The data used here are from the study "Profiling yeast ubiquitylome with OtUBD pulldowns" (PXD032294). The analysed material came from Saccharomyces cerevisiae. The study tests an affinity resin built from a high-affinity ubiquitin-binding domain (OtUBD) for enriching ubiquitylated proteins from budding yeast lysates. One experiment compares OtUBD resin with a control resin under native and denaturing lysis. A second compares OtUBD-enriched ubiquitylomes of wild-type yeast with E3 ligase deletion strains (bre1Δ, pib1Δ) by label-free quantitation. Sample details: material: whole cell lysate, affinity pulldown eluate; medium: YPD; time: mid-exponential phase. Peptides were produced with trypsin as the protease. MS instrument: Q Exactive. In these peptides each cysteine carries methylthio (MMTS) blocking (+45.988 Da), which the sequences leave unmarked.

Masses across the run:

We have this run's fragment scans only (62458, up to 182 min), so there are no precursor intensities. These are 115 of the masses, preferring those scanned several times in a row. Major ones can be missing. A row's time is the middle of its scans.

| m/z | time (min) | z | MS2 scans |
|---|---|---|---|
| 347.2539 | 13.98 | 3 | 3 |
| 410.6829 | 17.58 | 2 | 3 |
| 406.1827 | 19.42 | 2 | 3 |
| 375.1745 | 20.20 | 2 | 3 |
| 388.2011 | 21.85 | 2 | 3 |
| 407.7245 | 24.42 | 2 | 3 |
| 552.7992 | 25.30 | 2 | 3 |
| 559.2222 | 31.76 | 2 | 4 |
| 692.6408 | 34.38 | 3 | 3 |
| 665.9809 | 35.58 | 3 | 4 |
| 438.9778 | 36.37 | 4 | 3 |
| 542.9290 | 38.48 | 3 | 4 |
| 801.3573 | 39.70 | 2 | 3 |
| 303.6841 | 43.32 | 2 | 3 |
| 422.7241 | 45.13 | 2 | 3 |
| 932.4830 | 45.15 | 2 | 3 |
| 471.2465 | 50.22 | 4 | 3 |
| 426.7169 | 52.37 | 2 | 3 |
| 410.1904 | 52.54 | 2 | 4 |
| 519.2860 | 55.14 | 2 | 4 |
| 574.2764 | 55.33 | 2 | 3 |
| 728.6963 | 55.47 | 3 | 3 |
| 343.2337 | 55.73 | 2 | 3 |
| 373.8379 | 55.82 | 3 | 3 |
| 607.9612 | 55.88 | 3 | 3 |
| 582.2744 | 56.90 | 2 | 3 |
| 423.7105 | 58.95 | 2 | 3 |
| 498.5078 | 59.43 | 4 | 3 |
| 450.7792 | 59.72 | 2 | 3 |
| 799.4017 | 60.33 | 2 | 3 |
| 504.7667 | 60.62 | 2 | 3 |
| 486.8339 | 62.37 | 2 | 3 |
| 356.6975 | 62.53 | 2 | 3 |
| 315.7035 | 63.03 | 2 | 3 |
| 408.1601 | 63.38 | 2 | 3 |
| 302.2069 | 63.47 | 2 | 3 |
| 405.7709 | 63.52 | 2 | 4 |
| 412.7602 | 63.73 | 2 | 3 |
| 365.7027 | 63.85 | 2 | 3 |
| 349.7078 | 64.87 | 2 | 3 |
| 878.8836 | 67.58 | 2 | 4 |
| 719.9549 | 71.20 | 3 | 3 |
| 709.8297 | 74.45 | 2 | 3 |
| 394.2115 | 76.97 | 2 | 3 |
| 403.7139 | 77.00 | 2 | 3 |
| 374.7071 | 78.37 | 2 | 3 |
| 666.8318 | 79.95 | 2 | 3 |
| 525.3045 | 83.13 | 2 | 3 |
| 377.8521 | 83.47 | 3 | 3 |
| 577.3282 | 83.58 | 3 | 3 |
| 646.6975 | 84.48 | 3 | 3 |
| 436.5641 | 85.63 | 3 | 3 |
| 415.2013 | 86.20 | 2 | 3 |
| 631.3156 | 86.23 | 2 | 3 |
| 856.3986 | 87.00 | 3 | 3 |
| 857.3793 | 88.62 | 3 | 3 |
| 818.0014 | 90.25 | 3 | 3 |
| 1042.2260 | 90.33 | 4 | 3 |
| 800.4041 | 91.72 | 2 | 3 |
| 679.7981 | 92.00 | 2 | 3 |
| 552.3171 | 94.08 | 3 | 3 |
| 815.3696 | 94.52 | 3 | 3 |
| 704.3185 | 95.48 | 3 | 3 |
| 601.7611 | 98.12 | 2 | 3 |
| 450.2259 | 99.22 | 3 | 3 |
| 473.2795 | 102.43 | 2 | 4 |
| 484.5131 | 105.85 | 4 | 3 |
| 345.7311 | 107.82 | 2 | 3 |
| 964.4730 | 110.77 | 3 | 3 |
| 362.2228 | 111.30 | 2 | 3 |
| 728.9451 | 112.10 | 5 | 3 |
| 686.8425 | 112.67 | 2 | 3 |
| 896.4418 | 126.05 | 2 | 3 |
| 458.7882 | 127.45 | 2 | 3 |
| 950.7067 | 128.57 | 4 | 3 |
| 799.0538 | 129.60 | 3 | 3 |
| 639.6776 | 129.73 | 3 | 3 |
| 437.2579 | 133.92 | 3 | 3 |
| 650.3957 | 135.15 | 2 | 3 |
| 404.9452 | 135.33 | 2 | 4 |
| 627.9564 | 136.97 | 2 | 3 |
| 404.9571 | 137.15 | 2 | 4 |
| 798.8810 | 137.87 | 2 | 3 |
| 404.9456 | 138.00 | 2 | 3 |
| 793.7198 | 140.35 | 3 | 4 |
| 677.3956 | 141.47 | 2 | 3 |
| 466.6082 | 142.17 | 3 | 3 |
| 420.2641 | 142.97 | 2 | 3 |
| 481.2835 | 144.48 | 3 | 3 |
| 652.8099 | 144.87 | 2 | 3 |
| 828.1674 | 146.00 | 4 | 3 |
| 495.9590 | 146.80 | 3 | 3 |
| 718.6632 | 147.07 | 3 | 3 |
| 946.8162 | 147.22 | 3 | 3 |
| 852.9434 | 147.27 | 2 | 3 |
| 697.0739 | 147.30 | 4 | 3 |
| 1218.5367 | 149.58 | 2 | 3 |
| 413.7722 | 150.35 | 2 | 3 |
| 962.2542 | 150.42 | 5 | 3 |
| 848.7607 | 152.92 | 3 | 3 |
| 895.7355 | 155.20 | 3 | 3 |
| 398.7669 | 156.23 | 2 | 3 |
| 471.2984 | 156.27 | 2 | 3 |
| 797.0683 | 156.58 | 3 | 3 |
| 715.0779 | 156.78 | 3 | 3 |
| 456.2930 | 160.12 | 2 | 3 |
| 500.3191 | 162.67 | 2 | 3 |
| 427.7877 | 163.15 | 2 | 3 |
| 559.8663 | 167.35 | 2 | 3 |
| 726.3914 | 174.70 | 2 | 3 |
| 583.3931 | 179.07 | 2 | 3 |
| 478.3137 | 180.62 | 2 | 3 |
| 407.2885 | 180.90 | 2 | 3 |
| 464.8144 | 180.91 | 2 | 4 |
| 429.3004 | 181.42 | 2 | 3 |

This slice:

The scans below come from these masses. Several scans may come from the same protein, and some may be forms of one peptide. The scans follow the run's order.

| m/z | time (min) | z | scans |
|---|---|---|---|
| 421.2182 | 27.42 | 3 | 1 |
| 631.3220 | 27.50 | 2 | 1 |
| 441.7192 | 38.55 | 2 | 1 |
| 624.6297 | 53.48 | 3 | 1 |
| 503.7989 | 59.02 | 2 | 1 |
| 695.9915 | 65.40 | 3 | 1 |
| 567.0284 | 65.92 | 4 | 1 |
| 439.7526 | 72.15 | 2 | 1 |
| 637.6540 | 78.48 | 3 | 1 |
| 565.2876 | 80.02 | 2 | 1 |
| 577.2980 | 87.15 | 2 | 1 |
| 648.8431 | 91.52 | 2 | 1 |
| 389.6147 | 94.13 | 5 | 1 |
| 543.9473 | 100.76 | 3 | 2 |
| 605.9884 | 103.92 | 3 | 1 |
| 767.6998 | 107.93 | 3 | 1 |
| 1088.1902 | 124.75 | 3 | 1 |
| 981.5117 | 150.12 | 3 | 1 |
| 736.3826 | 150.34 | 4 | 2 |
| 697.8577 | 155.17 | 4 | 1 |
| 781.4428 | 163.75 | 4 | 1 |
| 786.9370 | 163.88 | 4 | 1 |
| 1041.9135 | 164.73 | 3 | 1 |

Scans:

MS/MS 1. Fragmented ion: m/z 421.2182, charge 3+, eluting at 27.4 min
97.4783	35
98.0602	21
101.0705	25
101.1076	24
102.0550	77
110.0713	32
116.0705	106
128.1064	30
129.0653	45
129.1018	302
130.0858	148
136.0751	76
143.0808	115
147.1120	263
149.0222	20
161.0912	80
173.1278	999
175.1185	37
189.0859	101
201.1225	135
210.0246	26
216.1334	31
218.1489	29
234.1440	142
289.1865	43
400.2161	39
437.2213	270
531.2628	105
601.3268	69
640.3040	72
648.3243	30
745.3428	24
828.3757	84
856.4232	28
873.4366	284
Ion assignments: y1 +K 147.1120, y2 +S 234.1440, y5 +REE 648.3243, y7 +PQ 873.4366, y7++ 437.2213, y9++ +ST 531.2628, b2 +SL 201.1225, y1-H2O 129.1018, y1-NH3 130.0858, y2-H2O 216.1334, a2 173.1278, internal ST-CO 161.0912, internal ST 189.0859, internal PQREE 640.3040, immonium Q 101.0705, immonium K 101.1076, immonium E 102.0550
Leading candidate: SLSTPQREESK
ID confidence: firm, 99%

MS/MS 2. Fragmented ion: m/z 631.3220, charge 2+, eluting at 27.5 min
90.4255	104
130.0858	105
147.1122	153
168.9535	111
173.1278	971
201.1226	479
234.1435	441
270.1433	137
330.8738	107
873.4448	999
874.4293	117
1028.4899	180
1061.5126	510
Same neutral mass as scan 1, at another charge and at about the same time. Shared peaks include that scan's b2, y1, y2 and y7.
Ion assignments: y1 +K 147.1122, y2 +S 234.1435, y7 873.4448, y9 +ST 1061.5126, b2 +SL 201.1226, b9 1028.4899, y1-NH3 130.0858, b3-H2O 270.1433, a2 173.1278
Leading candidate: SLSTPQREESK
ID confidence: good, 90%

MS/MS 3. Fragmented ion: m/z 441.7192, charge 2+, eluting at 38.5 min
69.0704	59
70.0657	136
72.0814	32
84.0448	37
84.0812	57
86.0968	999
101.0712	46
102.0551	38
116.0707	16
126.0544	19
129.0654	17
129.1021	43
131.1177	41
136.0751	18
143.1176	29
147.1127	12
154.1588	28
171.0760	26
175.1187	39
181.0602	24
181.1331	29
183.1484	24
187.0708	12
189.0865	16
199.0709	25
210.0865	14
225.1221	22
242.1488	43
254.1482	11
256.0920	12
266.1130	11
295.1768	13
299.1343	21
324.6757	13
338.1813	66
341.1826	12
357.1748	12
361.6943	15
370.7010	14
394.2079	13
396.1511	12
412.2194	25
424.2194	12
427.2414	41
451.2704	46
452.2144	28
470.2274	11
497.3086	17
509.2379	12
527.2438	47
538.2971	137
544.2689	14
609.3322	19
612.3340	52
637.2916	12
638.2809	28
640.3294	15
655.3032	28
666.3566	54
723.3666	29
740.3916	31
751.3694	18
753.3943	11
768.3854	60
Ion assignments: y1 +R 175.1187, y2 +Y 338.1813, y3 +L 451.2704, y4 +S 538.2971, y5 +A 609.3322, y6 +G 666.3566, y7 +S 753.3943, y6-H2O++ 324.6757, b2-H2O 199.0709, b3-H2O 256.0920, b6-H2O 527.2438, a1 102.0551, a2 189.0865, internal GA-CO 101.0712, internal GA 129.0654, immonium E-H2O 84.0448, immonium L/I 86.0968, immonium Y 136.0751
Leading candidate: ESGASLYR
ID confidence: firm, 99%

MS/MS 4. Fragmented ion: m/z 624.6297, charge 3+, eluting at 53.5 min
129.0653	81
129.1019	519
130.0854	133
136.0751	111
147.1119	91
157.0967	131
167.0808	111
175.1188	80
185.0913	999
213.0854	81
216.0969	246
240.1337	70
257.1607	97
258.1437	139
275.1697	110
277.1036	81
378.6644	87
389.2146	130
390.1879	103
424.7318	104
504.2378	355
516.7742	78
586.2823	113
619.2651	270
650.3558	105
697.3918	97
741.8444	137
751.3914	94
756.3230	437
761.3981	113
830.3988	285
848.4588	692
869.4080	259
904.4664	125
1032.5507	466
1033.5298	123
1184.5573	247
Ion assignments: y1 +K 147.1119, y2 +Q 275.1697, y4 +NN(+0.98) 504.2378, y5 +D 619.2651, y6 +H 756.3230, y6++ 378.6644, y7 +L 869.4080, y10 +DTV 1184.5573, y14++ 830.3988, y15+++ +P 586.2823, b2 +DP 213.0854, b13++ 741.8444, y1-H2O 129.1019, y1-NH3 130.0854, y2-H2O 257.1607, y2-NH3 258.1437, a2 185.0913, immonium Y 136.0751
Leading candidate: DPPSYKDTVLHDNN(+0.98)QK
ID confidence: tentative, 55%
Other candidates: DPPSYKDTVLHDN(+0.98)NQK (tentative, 40%)
The fragments leave the site open.

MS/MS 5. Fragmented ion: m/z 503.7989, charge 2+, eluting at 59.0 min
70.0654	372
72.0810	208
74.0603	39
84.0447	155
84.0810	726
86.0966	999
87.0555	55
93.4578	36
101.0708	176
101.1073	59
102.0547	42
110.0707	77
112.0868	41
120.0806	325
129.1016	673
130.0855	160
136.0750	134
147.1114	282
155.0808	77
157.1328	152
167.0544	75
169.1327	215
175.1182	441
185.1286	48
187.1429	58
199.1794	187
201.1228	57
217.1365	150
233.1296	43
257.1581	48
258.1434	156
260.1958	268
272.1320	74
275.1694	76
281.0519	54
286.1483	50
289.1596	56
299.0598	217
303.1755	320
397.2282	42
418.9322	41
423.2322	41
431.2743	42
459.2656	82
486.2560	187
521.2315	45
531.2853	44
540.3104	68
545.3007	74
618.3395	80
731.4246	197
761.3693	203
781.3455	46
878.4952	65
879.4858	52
Ion assignments: y1 +K 147.1114, y2 +Q 275.1694, y5 +LTE 618.3395, y6 +L 731.4246, y7 +F 878.4952, y1-H2O 129.1016, y1-NH3 130.0855, y2-H2O 257.1581, y2-NH3 258.1434, a1 101.1073, immonium T 74.0603, immonium E-H2O 84.0447, immonium K-NH3 84.0810, immonium L/I 86.0966, immonium Q 101.0708, immonium E 102.0547, immonium F 120.0806
Leading candidate: KFLLTEQK
ID confidence: firm, 99%

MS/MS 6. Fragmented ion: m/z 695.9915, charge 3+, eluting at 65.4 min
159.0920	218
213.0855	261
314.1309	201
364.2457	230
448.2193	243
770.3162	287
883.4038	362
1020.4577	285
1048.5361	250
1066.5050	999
Ion assignments: y9 1066.5050, b6 770.3162, b7 +L 883.4038, b8 +H 1020.4577, internal PD 213.0855
Leading candidate: FN(+0.98)NHQQLHPDTSYENIK
ID confidence: speculative, 25%
Other candidates: FNN(+0.98)HQQLHPDTSYENIK (speculative, 25%); FNNHQ(+0.98)QLHPDTSYENIK (speculative, 5%)
The fragments leave the site open.

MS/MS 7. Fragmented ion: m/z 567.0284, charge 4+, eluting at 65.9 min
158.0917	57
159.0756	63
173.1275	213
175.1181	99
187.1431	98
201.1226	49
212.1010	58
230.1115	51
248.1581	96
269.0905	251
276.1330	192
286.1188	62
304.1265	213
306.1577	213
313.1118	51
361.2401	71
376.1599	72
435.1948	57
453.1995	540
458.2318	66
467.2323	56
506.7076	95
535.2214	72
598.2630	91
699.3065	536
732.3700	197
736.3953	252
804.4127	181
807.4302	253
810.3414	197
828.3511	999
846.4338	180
Ion assignments: y2 +TK 248.1581, y3 +L 361.2401, y6 +NNF 736.3953, y7 +A 807.4302, b7 732.3700
Leading candidate: KKMDASAPNESNNAANNFLTK
ID confidence: good, 90%

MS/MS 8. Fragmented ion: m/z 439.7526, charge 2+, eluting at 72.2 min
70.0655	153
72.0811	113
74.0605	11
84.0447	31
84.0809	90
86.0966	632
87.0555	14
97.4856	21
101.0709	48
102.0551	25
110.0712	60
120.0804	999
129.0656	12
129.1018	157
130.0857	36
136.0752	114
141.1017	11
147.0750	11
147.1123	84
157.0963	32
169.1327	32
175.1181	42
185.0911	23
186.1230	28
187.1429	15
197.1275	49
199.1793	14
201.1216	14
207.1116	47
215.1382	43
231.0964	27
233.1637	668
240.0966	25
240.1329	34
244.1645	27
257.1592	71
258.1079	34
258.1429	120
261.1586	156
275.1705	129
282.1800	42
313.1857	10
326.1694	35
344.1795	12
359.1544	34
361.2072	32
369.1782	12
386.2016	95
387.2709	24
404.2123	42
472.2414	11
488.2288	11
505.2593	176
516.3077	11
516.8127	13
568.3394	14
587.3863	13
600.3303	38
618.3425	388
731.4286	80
Relative to scan 5, the neutral mass is about 128.09 Da lighter. The peaks in common include that scan's y1, y2, y5 and y6.
Ion assignments: y1 +K 147.1123, y2 +Q 275.1705, y3 +E 404.2123, y4 +T 505.2593, y5 +L 618.3425, y6 +L 731.4286, b2 +FL 261.1586, y1-H2O 129.1018, y1-NH3 130.0857, y2-H2O 257.1592, y2-NH3 258.1429, y3-H2O 386.2016, y4-NH3 488.2288, y5-H2O 600.3303, a2 233.1637, internal LT-CO 187.1429, internal LT-H2O 197.1275, internal LT 215.1382, internal TE 231.0964, internal EQ-H2O 240.0966, internal EQ 258.1079, internal LTE-H2O 326.1694, internal LTE 344.1795, internal TEQ 359.1544, internal LTEQ 472.2414, immonium T 74.0605, immonium E-H2O 84.0447, immonium K-NH3 84.0809, immonium L/I 86.0966, immonium Q 101.0709, immonium E 102.0551, immonium F 120.0804
Leading candidate: FLLTEQK
ID confidence: firm, 99%

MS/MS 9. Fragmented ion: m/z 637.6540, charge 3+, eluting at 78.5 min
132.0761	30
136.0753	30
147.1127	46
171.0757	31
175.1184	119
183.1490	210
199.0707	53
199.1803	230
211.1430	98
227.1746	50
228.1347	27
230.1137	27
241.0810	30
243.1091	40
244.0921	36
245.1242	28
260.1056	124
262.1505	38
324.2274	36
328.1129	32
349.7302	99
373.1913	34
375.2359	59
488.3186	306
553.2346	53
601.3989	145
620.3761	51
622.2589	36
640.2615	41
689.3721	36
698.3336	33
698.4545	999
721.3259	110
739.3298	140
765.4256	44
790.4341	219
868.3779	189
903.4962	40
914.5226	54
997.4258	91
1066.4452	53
Ion assignments: y1 +R 175.1184, y2 +S 262.1505, y3 +I 375.2359, y4 +I 488.3186, y5 +I 601.3989, y6 +P 698.4545, y6++ 349.7302, y8 +SE 914.5226, b2 +TQ 230.1137, b5 +AHN(+0.98) 553.2346, b6 +S 640.2615, b7 +V 739.3298, b8 +E 868.3779, b9 +E 997.4258, y2-NH3 245.1242, b6-H2O 622.2589, b7-H2O 721.3259, b10-H2O 1066.4452, internal PI-CO 183.1490, internal II-CO 199.1803, internal PI 211.1430, internal II 227.1746, internal PII 324.2274
Leading candidate: TQAHN(+0.98)SVEESEPIIISR
ID confidence: good, 95%

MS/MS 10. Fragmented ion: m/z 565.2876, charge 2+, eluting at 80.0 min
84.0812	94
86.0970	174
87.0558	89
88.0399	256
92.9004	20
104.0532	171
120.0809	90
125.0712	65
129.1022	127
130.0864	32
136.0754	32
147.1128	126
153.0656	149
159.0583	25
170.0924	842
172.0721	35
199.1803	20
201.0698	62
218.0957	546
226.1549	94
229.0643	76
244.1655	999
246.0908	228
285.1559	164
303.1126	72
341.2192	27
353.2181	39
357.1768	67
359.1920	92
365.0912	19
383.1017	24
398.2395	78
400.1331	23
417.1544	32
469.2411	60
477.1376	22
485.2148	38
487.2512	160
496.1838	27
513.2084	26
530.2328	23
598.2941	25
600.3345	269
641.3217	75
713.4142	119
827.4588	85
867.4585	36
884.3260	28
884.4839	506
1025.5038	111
Ion assignments: y1 +K 147.1128, y2 +P 244.1655, y3 +D 359.1920, y4 +Q 487.2512, y5 +L 600.3345, y6 +L 713.4142, y7 +N 827.4588, y8 +G 884.4839, b2 +NM 246.0908, b3 +G 303.1126, b4 +N 417.1544, y1-H2O 129.1022, y1-NH3 130.0864, y2-H2O 226.1549, y4-H2O 469.2411, y8-NH3 867.4585, b2-NH3 229.0643, b5-NH3 513.2084, a1 87.0558, a2 218.0957, internal GN 172.0721, internal GNL 285.1559, internal NLL 341.2192, internal LQD 357.1768, internal GNLL 398.2395, immonium K-NH3 84.0812, immonium L/I 86.0970, immonium D 88.0399, immonium M 104.0532
Leading candidate: NMGNLLQDPK
ID confidence: firm, 99%

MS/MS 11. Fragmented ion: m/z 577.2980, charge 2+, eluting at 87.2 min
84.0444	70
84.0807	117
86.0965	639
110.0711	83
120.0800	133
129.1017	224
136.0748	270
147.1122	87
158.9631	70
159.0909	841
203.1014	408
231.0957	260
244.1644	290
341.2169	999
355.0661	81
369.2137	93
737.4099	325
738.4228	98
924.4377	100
Ion assignments: y1 +K 147.1122, y2 +P 244.1644, y3 +P 341.2169, y7 737.4099, y7++ 369.2137, b2 +TE 231.0957, y1-H2O 129.1017, a2 203.1014, immonium E-H2O 84.0444, immonium K-NH3 84.0807, immonium L/I 86.0965, immonium W 159.0909
Leading candidate: TEWPEGIPPK
ID confidence: firm, 99%

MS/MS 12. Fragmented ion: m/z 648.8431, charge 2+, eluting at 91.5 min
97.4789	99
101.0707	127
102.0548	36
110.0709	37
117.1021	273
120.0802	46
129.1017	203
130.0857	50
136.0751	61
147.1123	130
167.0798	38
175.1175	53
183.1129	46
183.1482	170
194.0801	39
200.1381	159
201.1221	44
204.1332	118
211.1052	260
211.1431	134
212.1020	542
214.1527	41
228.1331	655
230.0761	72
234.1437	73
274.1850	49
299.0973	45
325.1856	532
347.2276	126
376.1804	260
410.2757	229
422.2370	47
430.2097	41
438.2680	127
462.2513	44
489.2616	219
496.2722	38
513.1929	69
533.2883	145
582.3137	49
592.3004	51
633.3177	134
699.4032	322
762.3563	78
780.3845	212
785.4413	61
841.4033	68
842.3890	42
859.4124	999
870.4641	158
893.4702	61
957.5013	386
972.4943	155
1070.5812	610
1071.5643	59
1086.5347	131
Ion assignments: y1 +K 147.1123, y2 +S 234.1437, y3 +L 347.2276, y4 +N(+0.98) 462.2513, y5 +A 533.2883, y7 +ND 762.3563, y8 +P 859.4124, y8++ 430.2097, y9 +L 972.4943, y10 +N 1086.5347, y11++ +P 592.3004, b2 +LP 211.1431, b3 +N 325.1856, b4 +L 438.2680, y1-H2O 129.1017, y1-NH3 130.0857, y8-H2O 841.4033, y8-NH3 842.3890, a2 183.1482, a4 410.2757, internal PNLP 422.2370, internal PNDAN(+0.98) 513.1929
Leading candidate: LPNLPNDAN(+0.98)LSK
ID confidence: firm, 99%

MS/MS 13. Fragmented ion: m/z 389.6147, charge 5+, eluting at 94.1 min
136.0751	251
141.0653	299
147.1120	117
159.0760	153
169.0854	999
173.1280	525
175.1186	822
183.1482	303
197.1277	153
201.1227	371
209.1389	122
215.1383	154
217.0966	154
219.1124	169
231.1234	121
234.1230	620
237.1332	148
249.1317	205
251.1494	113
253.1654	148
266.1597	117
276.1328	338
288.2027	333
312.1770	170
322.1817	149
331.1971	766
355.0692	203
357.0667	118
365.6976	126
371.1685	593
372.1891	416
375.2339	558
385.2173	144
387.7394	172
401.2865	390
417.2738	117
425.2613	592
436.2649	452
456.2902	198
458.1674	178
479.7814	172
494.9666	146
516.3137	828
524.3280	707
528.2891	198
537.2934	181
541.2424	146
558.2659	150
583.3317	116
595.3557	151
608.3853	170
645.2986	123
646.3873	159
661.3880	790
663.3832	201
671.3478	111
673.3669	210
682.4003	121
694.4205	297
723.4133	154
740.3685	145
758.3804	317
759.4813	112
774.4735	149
Ion assignments: y1 +R 175.1186, y2 +H 312.1770, y3 +L 425.2613, y4 +V 524.3280, y5 +H 661.3880, y5++ 331.1971, y6 +I 774.4735, y6++ 387.7394, y7++ +P 436.2649, y8++ +S 479.7814, y9++ +D 537.2934, b2 +KH 266.1597, b4 +YE 558.2659, b5 +I 671.3478, b6 +S 758.3804, y9-H2O++ 528.2891, b2-NH3 249.1317, b4-NH3 541.2424, b6-H2O 740.3685, immonium Y 136.0751
Leading candidate: KHYEISIDSPIHVLHR
ID confidence: firm, 99%

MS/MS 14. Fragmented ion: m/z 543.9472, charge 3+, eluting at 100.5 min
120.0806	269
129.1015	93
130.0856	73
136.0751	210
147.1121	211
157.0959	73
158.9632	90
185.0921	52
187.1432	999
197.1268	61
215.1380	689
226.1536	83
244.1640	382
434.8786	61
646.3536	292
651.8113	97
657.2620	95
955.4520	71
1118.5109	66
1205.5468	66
Ion assignments: y1 +K 147.1121, y2 +P 244.1640, y6 646.3536, y9 +DGH 955.4520, y10 +Y 1118.5109, y11 +S 1205.5468, y12++ +P 651.8113, b2 +TL 215.1380, y1-H2O 129.1015, y1-NH3 130.0856, y2-H2O 226.1536, b2-H2O 197.1268, a2 187.1432, internal PS-CO 157.0959, internal PS 185.0921, internal PSYDGH 657.2620, immonium F 120.0806, immonium Y 136.0751
Leading candidate: TLLPSYDGHPASFPK
ID confidence: firm, 99%

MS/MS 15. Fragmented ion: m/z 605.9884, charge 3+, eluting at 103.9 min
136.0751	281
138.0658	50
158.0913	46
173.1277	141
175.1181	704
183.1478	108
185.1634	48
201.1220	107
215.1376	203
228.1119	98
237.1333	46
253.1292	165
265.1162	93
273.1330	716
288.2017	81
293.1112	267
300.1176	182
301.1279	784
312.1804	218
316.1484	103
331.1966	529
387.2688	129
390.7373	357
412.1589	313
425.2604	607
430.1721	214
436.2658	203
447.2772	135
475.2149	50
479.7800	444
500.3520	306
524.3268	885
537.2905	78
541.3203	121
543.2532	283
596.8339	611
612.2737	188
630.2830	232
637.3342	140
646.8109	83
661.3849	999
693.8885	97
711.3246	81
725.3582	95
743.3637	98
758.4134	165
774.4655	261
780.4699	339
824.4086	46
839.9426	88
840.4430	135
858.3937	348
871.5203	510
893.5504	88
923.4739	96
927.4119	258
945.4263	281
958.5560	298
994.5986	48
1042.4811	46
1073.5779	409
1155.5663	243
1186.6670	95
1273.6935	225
Against scan 13, the neutral mass is about 128.09 Da lighter. Shared peaks include scan 13's y3, y4, y5, y5++, y6, y7++, y8++ and y9++. Shifted by that mass: scan 13's b4 to 430.1721 (b3 here), b5 to 543.2532 (b4 here), b6 to 630.2830 (b5 here).
Ion assignments: y1 +R 175.1181, y2 +H 312.1804, y3 +L 425.2604, y4 +V 524.3268, y5 +H 661.3849, y5++ 331.1966, y6 +I 774.4655, y7 +P 871.5203, y7++ 436.2658, y8 +S 958.5560, y8++ 479.7800, y9 +D 1073.5779, y9++ 537.2905, y10 +I 1186.6670, y11 +S 1273.6935, y12++ +I 693.8885, y13++ +E 758.4134, y14++ +Y 839.9426, b2 +HY 301.1279, b3 +E 430.1721, b4 +I 543.2532, b5 +S 630.2830, b6 +I 743.3637, b7 +D 858.3937, b8 +S 945.4263, b9 +P 1042.4811, b10 +I 1155.5663, b11++ +H 646.8109, y1-NH3 158.0913, b3-H2O 412.1589, b5-H2O 612.2737, b6-H2O 725.3582, b8-H2O 927.4119, a2 273.1330, internal IS-CO 173.1277, internal IS 201.1220, internal HV 237.1333, internal YE-CO 265.1162, internal YE 293.1112, internal DSP 300.1176, internal SID 316.1484, immonium Y 136.0751, y14++ isotope 840.4430
Leading candidate: HYEISIDSPIHVLHR
ID confidence: firm, 99%

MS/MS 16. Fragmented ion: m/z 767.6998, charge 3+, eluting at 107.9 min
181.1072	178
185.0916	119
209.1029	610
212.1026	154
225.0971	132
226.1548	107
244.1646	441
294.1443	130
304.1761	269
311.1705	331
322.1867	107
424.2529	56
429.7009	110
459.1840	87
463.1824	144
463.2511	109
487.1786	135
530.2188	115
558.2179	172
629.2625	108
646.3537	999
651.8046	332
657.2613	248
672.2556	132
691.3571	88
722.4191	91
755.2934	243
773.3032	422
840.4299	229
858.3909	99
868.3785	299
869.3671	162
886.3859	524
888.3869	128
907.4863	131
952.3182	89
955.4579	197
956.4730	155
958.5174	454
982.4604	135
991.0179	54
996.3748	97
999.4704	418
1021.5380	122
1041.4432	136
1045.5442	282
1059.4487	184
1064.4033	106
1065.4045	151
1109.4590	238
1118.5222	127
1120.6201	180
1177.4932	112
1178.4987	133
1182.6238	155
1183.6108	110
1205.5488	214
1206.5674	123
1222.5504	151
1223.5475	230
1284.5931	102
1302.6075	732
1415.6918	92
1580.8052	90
Compared with scan 14, this peptide measures about 671.26 Da heavier. The peaks in common include that scan's y2, y6, y9, y10, y11 and y12++. Shifted by that mass: scan 14's b2 to 886.3859 (b8 here).
Ion assignments: y2 +PK 244.1646, y6 646.3537, y8 +GH 840.4299, y9 +D 955.4579, y10 +Y 1118.5222, y11 +S 1205.5488, y12 +P 1302.6075, y12++ 651.8046, y13 +L 1415.6918, b4 487.1786, b5 +A 558.2179, b6 +N 672.2556, b7 +T 773.3032, b8 +L 886.3859, b9 +L 999.4704, y2-H2O 226.1548, y12-H2O 1284.5931, b7-H2O 755.2934, b8-H2O 868.3785, b8-NH3 869.3671, a4 459.1840, a5 530.2188, a8 858.3909, internal HA-CO 181.1072, internal PS 185.0916, internal HA 209.1029, internal SH 225.0971, internal PSYD 463.1824, internal PSYDGH 657.2613
Leading candidate: LCSHANTLLPSYDGHPASFPK
ID confidence: firm, 99%

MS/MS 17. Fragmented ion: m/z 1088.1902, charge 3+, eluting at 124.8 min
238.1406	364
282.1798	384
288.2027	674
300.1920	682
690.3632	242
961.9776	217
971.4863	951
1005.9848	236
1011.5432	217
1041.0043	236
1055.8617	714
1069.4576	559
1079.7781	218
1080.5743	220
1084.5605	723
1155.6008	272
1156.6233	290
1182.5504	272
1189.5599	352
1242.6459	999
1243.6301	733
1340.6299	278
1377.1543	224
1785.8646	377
Ion assignments: y2 +LR 288.2027, y9 1069.4576, y10 +L 1182.5504, y12 +SA 1340.6299, b3 +VLS 300.1920, b10 1011.5432, b18 1785.8646, b19++ +H 961.9776, b21++ +SA 1041.0043, y9-H3PO4 971.4863, y10-H3PO4 1084.5605, y11-H3PO4 1155.6008, y12-H3PO4 1242.6459, y13-H3PO4++ 690.3632, y23-H3PO4++ 1189.5599, b3-H2O 282.1798, b11-H2O 1080.5743
Leading candidate: VLSLSSSLHSSPNNSGFAHSALGNLSNES(+79.97)LR
ID confidence: tentative, 55%
Other candidates: VLSLSSSLHSSPNNSGFAHSALGNLS(+79.97)NESLR (speculative, 35%)
The fragments leave the site open.

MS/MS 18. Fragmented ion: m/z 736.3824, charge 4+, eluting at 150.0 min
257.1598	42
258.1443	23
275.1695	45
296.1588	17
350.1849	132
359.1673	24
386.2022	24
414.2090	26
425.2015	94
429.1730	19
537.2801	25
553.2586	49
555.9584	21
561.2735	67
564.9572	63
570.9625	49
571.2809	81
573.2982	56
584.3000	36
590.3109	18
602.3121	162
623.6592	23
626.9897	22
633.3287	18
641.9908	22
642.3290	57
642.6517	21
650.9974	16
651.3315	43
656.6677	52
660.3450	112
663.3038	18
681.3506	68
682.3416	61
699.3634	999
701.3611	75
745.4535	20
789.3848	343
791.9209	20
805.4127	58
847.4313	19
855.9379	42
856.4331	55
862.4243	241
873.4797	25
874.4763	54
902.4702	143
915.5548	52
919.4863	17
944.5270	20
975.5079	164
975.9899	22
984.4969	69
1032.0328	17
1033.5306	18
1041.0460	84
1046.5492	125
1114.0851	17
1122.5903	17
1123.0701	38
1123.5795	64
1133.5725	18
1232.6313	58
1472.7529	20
Ion assignments: y2 +QK 275.1695, y5 +PTE 602.3121, y6 +P 699.3634, y6++ 350.1849, y7 +Y 862.4243, y8 +L 975.5079, y9 +A 1046.5492, y10 +W 1232.6313, b3 +RQE 414.2090, b4 +F 561.2735, b5 +V 660.3450, b6 +E 789.3848, b7 +I 902.4702, b9++ +KD 573.2982, b12 +IVD 1472.7529, b13++ +H 805.4127, b13+++ 537.2801, b14++ +T 855.9379, b14+++ 570.9625, b16++ +WA 984.4969, b16+++ 656.6677, b17++ +L 1041.0460, y2-H2O 257.1598, y2-NH3 258.1443, y3-H2O 386.2022, y5-H2O 584.3000, y6-H2O 681.3506, y6-NH3 682.3416, y19-NH3++ 1133.5725, b5-H2O 642.3290, b14-NH3++ 847.4313, b16-NH3++ 975.9899, b17-H2O++ 1032.0328, a7 874.4763, internal PPT 296.1588, internal TWA 359.1673, internal PPTE 425.2015, internal PPTEQ 553.2586, b14++ isotope 856.4331
Leading candidate: RQEFVEIKDIVDHTWALYPPTEQK
ID confidence: firm, 99%

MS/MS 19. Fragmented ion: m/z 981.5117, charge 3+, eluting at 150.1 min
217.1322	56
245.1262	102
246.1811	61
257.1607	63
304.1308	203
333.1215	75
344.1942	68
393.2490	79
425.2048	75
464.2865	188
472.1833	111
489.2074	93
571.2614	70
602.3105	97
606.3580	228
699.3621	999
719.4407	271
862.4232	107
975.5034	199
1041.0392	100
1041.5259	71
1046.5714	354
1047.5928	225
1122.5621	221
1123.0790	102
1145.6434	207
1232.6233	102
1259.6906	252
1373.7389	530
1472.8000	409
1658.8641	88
Same neutral mass as scan 18, in a different charge state and at about the same time. Recurring here: that scan's b17++, y5, y6, y7, y8 and y10.
Ion assignments: y5 602.3105, y6 +P 699.3621, y7 +Y 862.4232, y8 +L 975.5034, y10 +WA 1232.6233, b17++ 1041.0392, b18++ +Y 1122.5621, y2-H2O 257.1607
Leading candidate: RQEFVEIKDIVDHTWALYPPTEQK
ID confidence: good, 90%

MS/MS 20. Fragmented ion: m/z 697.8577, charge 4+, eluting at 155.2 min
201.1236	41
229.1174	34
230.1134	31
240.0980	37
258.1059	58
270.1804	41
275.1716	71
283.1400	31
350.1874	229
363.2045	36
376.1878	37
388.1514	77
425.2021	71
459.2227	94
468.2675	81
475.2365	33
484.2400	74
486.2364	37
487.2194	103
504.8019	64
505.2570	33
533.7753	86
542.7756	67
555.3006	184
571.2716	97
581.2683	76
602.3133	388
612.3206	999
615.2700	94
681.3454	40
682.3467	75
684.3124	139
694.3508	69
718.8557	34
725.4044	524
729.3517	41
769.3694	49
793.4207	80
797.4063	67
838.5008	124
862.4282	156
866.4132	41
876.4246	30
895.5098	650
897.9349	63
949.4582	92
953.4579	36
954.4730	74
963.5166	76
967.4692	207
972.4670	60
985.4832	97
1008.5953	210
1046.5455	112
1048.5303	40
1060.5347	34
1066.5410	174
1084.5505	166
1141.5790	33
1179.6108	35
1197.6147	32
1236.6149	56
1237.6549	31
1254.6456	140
Ion assignments: y2 +QK 275.1716, y4 +TE 505.2570, y5 +P 602.3133, y6++ +P 350.1874, y7 +Y 862.4282, y9 +AL 1046.5455, b2 +QE 258.1059, b19++ 1141.5790, y6-H2O 681.3454, y6-NH3 682.3467, b2-H2O 240.0980, b3-NH3 388.1514, b4-H2O 486.2364, b4-NH3 487.2194, b5-H2O 615.2700, b6-NH3 729.3517, b8-NH3 972.4670, b9-H2O 1084.5505, b12-NH3++ 718.8557, b13-NH3++ 769.3694, b15-NH3++ 897.9349, b16-NH3++ 954.4730, a2 230.1134, internal EFV 376.1878, internal PPTE 425.2021, internal YPPT 459.2227
Leading candidate: QEFVEIKDIVDHTWALYPPTEQK with an M+2 precursor
ID confidence: good, 90%

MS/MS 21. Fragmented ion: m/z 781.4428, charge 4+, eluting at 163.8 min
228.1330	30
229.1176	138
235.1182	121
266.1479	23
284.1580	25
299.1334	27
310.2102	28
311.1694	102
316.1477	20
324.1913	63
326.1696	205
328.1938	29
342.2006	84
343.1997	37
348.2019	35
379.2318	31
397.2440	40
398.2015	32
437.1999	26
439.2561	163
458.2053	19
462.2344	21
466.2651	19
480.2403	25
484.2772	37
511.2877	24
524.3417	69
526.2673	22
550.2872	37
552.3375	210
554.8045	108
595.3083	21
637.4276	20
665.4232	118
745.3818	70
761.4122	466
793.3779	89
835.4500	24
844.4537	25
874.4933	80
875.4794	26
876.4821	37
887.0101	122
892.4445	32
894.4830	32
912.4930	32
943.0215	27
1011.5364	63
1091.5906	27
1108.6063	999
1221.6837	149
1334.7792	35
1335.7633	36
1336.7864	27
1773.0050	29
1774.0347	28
Ion assignments: y7 761.4122, y8 +L 874.4933, y9 +H 1011.5364, y10 +P 1108.6063, y10++ 554.8045, y11 +I 1221.6837, y12 +L 1334.7792, y16 1773.0050, y16++ 887.0101, b2 +EV 229.1176, b3 +L 342.2006, b9 912.4930, y10-NH3 1091.5906, b3-H2O 324.1913, b6-H2O 595.3083, b9-H2O 894.4830, internal VQ 228.1330, internal PH 235.1182, internal SPV-H2O 266.1479, internal SPV 284.1580, internal SPN 299.1334, internal PVL 310.2102, internal PNV 311.1694, internal PLD 326.1696, internal IPH 348.2019, internal SPVL 397.2440, internal SPNV 398.2015, internal PLDIL 552.3375, internal PLDILI 665.4232
Leading candidate: EVLSSPVLSPNVQPLDILIPHLPSTSLTR
ID confidence: good, 90%

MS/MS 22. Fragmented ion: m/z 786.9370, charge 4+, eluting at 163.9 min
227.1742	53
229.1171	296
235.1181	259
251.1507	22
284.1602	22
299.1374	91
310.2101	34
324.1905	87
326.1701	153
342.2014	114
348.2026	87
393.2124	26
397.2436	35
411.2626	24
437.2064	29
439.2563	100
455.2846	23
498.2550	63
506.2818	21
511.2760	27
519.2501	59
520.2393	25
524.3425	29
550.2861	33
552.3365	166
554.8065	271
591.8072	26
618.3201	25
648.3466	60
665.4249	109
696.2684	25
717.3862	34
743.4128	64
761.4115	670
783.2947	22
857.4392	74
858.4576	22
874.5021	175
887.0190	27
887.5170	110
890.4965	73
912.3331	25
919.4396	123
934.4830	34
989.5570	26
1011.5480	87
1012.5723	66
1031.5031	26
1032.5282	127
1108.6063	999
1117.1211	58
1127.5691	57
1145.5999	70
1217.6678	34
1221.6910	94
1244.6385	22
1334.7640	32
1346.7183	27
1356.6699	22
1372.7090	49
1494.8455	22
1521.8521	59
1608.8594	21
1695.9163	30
Ion assignments: nothing assigned
Leading candidate: no peptide assigned

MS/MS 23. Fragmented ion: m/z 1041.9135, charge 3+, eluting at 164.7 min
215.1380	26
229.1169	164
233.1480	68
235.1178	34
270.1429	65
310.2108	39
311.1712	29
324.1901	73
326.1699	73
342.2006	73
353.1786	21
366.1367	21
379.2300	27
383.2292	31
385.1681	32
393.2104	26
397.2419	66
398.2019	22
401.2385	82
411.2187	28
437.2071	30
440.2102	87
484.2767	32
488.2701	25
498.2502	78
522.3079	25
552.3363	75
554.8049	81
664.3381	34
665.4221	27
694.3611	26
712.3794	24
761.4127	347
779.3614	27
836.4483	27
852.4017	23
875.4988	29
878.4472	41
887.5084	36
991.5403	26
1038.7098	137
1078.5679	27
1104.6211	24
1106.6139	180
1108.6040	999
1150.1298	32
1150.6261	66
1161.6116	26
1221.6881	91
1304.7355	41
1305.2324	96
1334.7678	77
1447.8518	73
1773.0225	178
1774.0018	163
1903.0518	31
Ion assignments: y7 761.4127, y10 +PHL 1108.6040, y10++ 554.8049, y11 +I 1221.6881, y12 +L 1334.7678, y13 +I 1447.8518, y16 +PLD 1773.0225, y20++ 1106.6139, y21++ +S 1150.1298, y24++ +PVL 1304.7355, b2 +EV 229.1169, b3 +L 342.2006, b7 712.3794, b18 1903.0518, b3-H2O 324.1901, b4-H2O 411.2187, b5-H2O 498.2502, b10-H2O 991.5403, internal LT 215.1380, internal PH 235.1178, internal PVL 310.2108, internal PLD 326.1699, internal SPVL 397.2419, internal PN(+0.98)VQ 440.2102, internal PLDIL 552.3363, internal PLDILI 665.4221, y21++ isotope 1150.6261, y24++ isotope 1305.2324
Leading candidate: EVLSSPVLSPN(+0.98)VQPLDILIPHLPSTSLTR
ID confidence: speculative, 35%
Other candidates: EVLSSPVLSPNVQ(+0.98)PLDILIPHLPSTSLTR (speculative, 10%)
The fragments leave the site open.

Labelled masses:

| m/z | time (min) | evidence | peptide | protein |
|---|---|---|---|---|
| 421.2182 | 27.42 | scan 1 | SLSTPQREESK | ALY2 |
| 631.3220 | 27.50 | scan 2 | SLSTPQREESK | ALY2 |
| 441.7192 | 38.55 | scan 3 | ESGASLYR | ALY2 |
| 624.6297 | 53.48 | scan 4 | DPPSYKDTVLHDNN(+0.98)QK (site uncertain) | ALY2 |
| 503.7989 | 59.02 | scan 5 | KFLLTEQK | ALY2 |
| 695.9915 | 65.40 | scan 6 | FN(+0.98)NHQQLHPDTSYENIK (only a guess) | ALY2, if the peptide is right |
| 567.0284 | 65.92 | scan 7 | KKMDASAPNESNNAANNFLTK | ALY2 |
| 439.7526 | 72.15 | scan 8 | FLLTEQK | ALY2 |
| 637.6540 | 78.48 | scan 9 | TQAHN(+0.98)SVEESEPIIISR | ALY2 |
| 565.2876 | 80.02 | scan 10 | NMGNLLQDPK | ALY2 |
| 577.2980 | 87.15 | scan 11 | TEWPEGIPPK | ALY2 (or a close relative) |
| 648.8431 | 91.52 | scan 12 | LPNLPNDAN(+0.98)LSK | ALY2 |
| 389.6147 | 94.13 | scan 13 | KHYEISIDSPIHVLHR | ALY2 |
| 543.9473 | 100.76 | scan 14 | TLLPSYDGHPASFPK | ALY2 |
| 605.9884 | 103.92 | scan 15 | HYEISIDSPIHVLHR | ALY2 |
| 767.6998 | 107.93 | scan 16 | LCSHANTLLPSYDGHPASFPK | ALY2 |
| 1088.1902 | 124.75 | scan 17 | VLSLSSSLHSSPNNSGFAHSALGNLSNES(+79.97)LR (site uncertain) | ALY2 |
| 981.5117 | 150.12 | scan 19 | RQEFVEIKDIVDHTWALYPPTEQK | ALY2 |
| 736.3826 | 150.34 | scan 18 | RQEFVEIKDIVDHTWALYPPTEQK | ALY2 |
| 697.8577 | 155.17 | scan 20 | QEFVEIKDIVDHTWALYPPTEQK with an M+2 precursor | ALY2 |
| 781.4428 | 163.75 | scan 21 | EVLSSPVLSPNVQPLDILIPHLPSTSLTR | ALY2 |
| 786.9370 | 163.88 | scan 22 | not assigned | - |
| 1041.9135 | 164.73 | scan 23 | EVLSSPVLSPN(+0.98)VQPLDILIPHLPSTSLTR (only a guess) | ALY2, if the peptide is right |

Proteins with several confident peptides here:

- Scans 1, 2, 3, 4, 5, 7, 8, 9, 10, 11, 12, 13, 14, 15, 16, 17, 18, 19, 20 and 21: 18 peptides of Arrestin-related trafficking adapter 3 (ALY2, P47029). These scans cover residues 88-121, 124-152, 342-358, 423-430, 434-445, 448-457, 512-548, 578-606, 699-714, 774-784 and 801-831 of its 1046 residues. 1 of the peptides could also come from a close relative. Scans 6 and 23 may belong here too.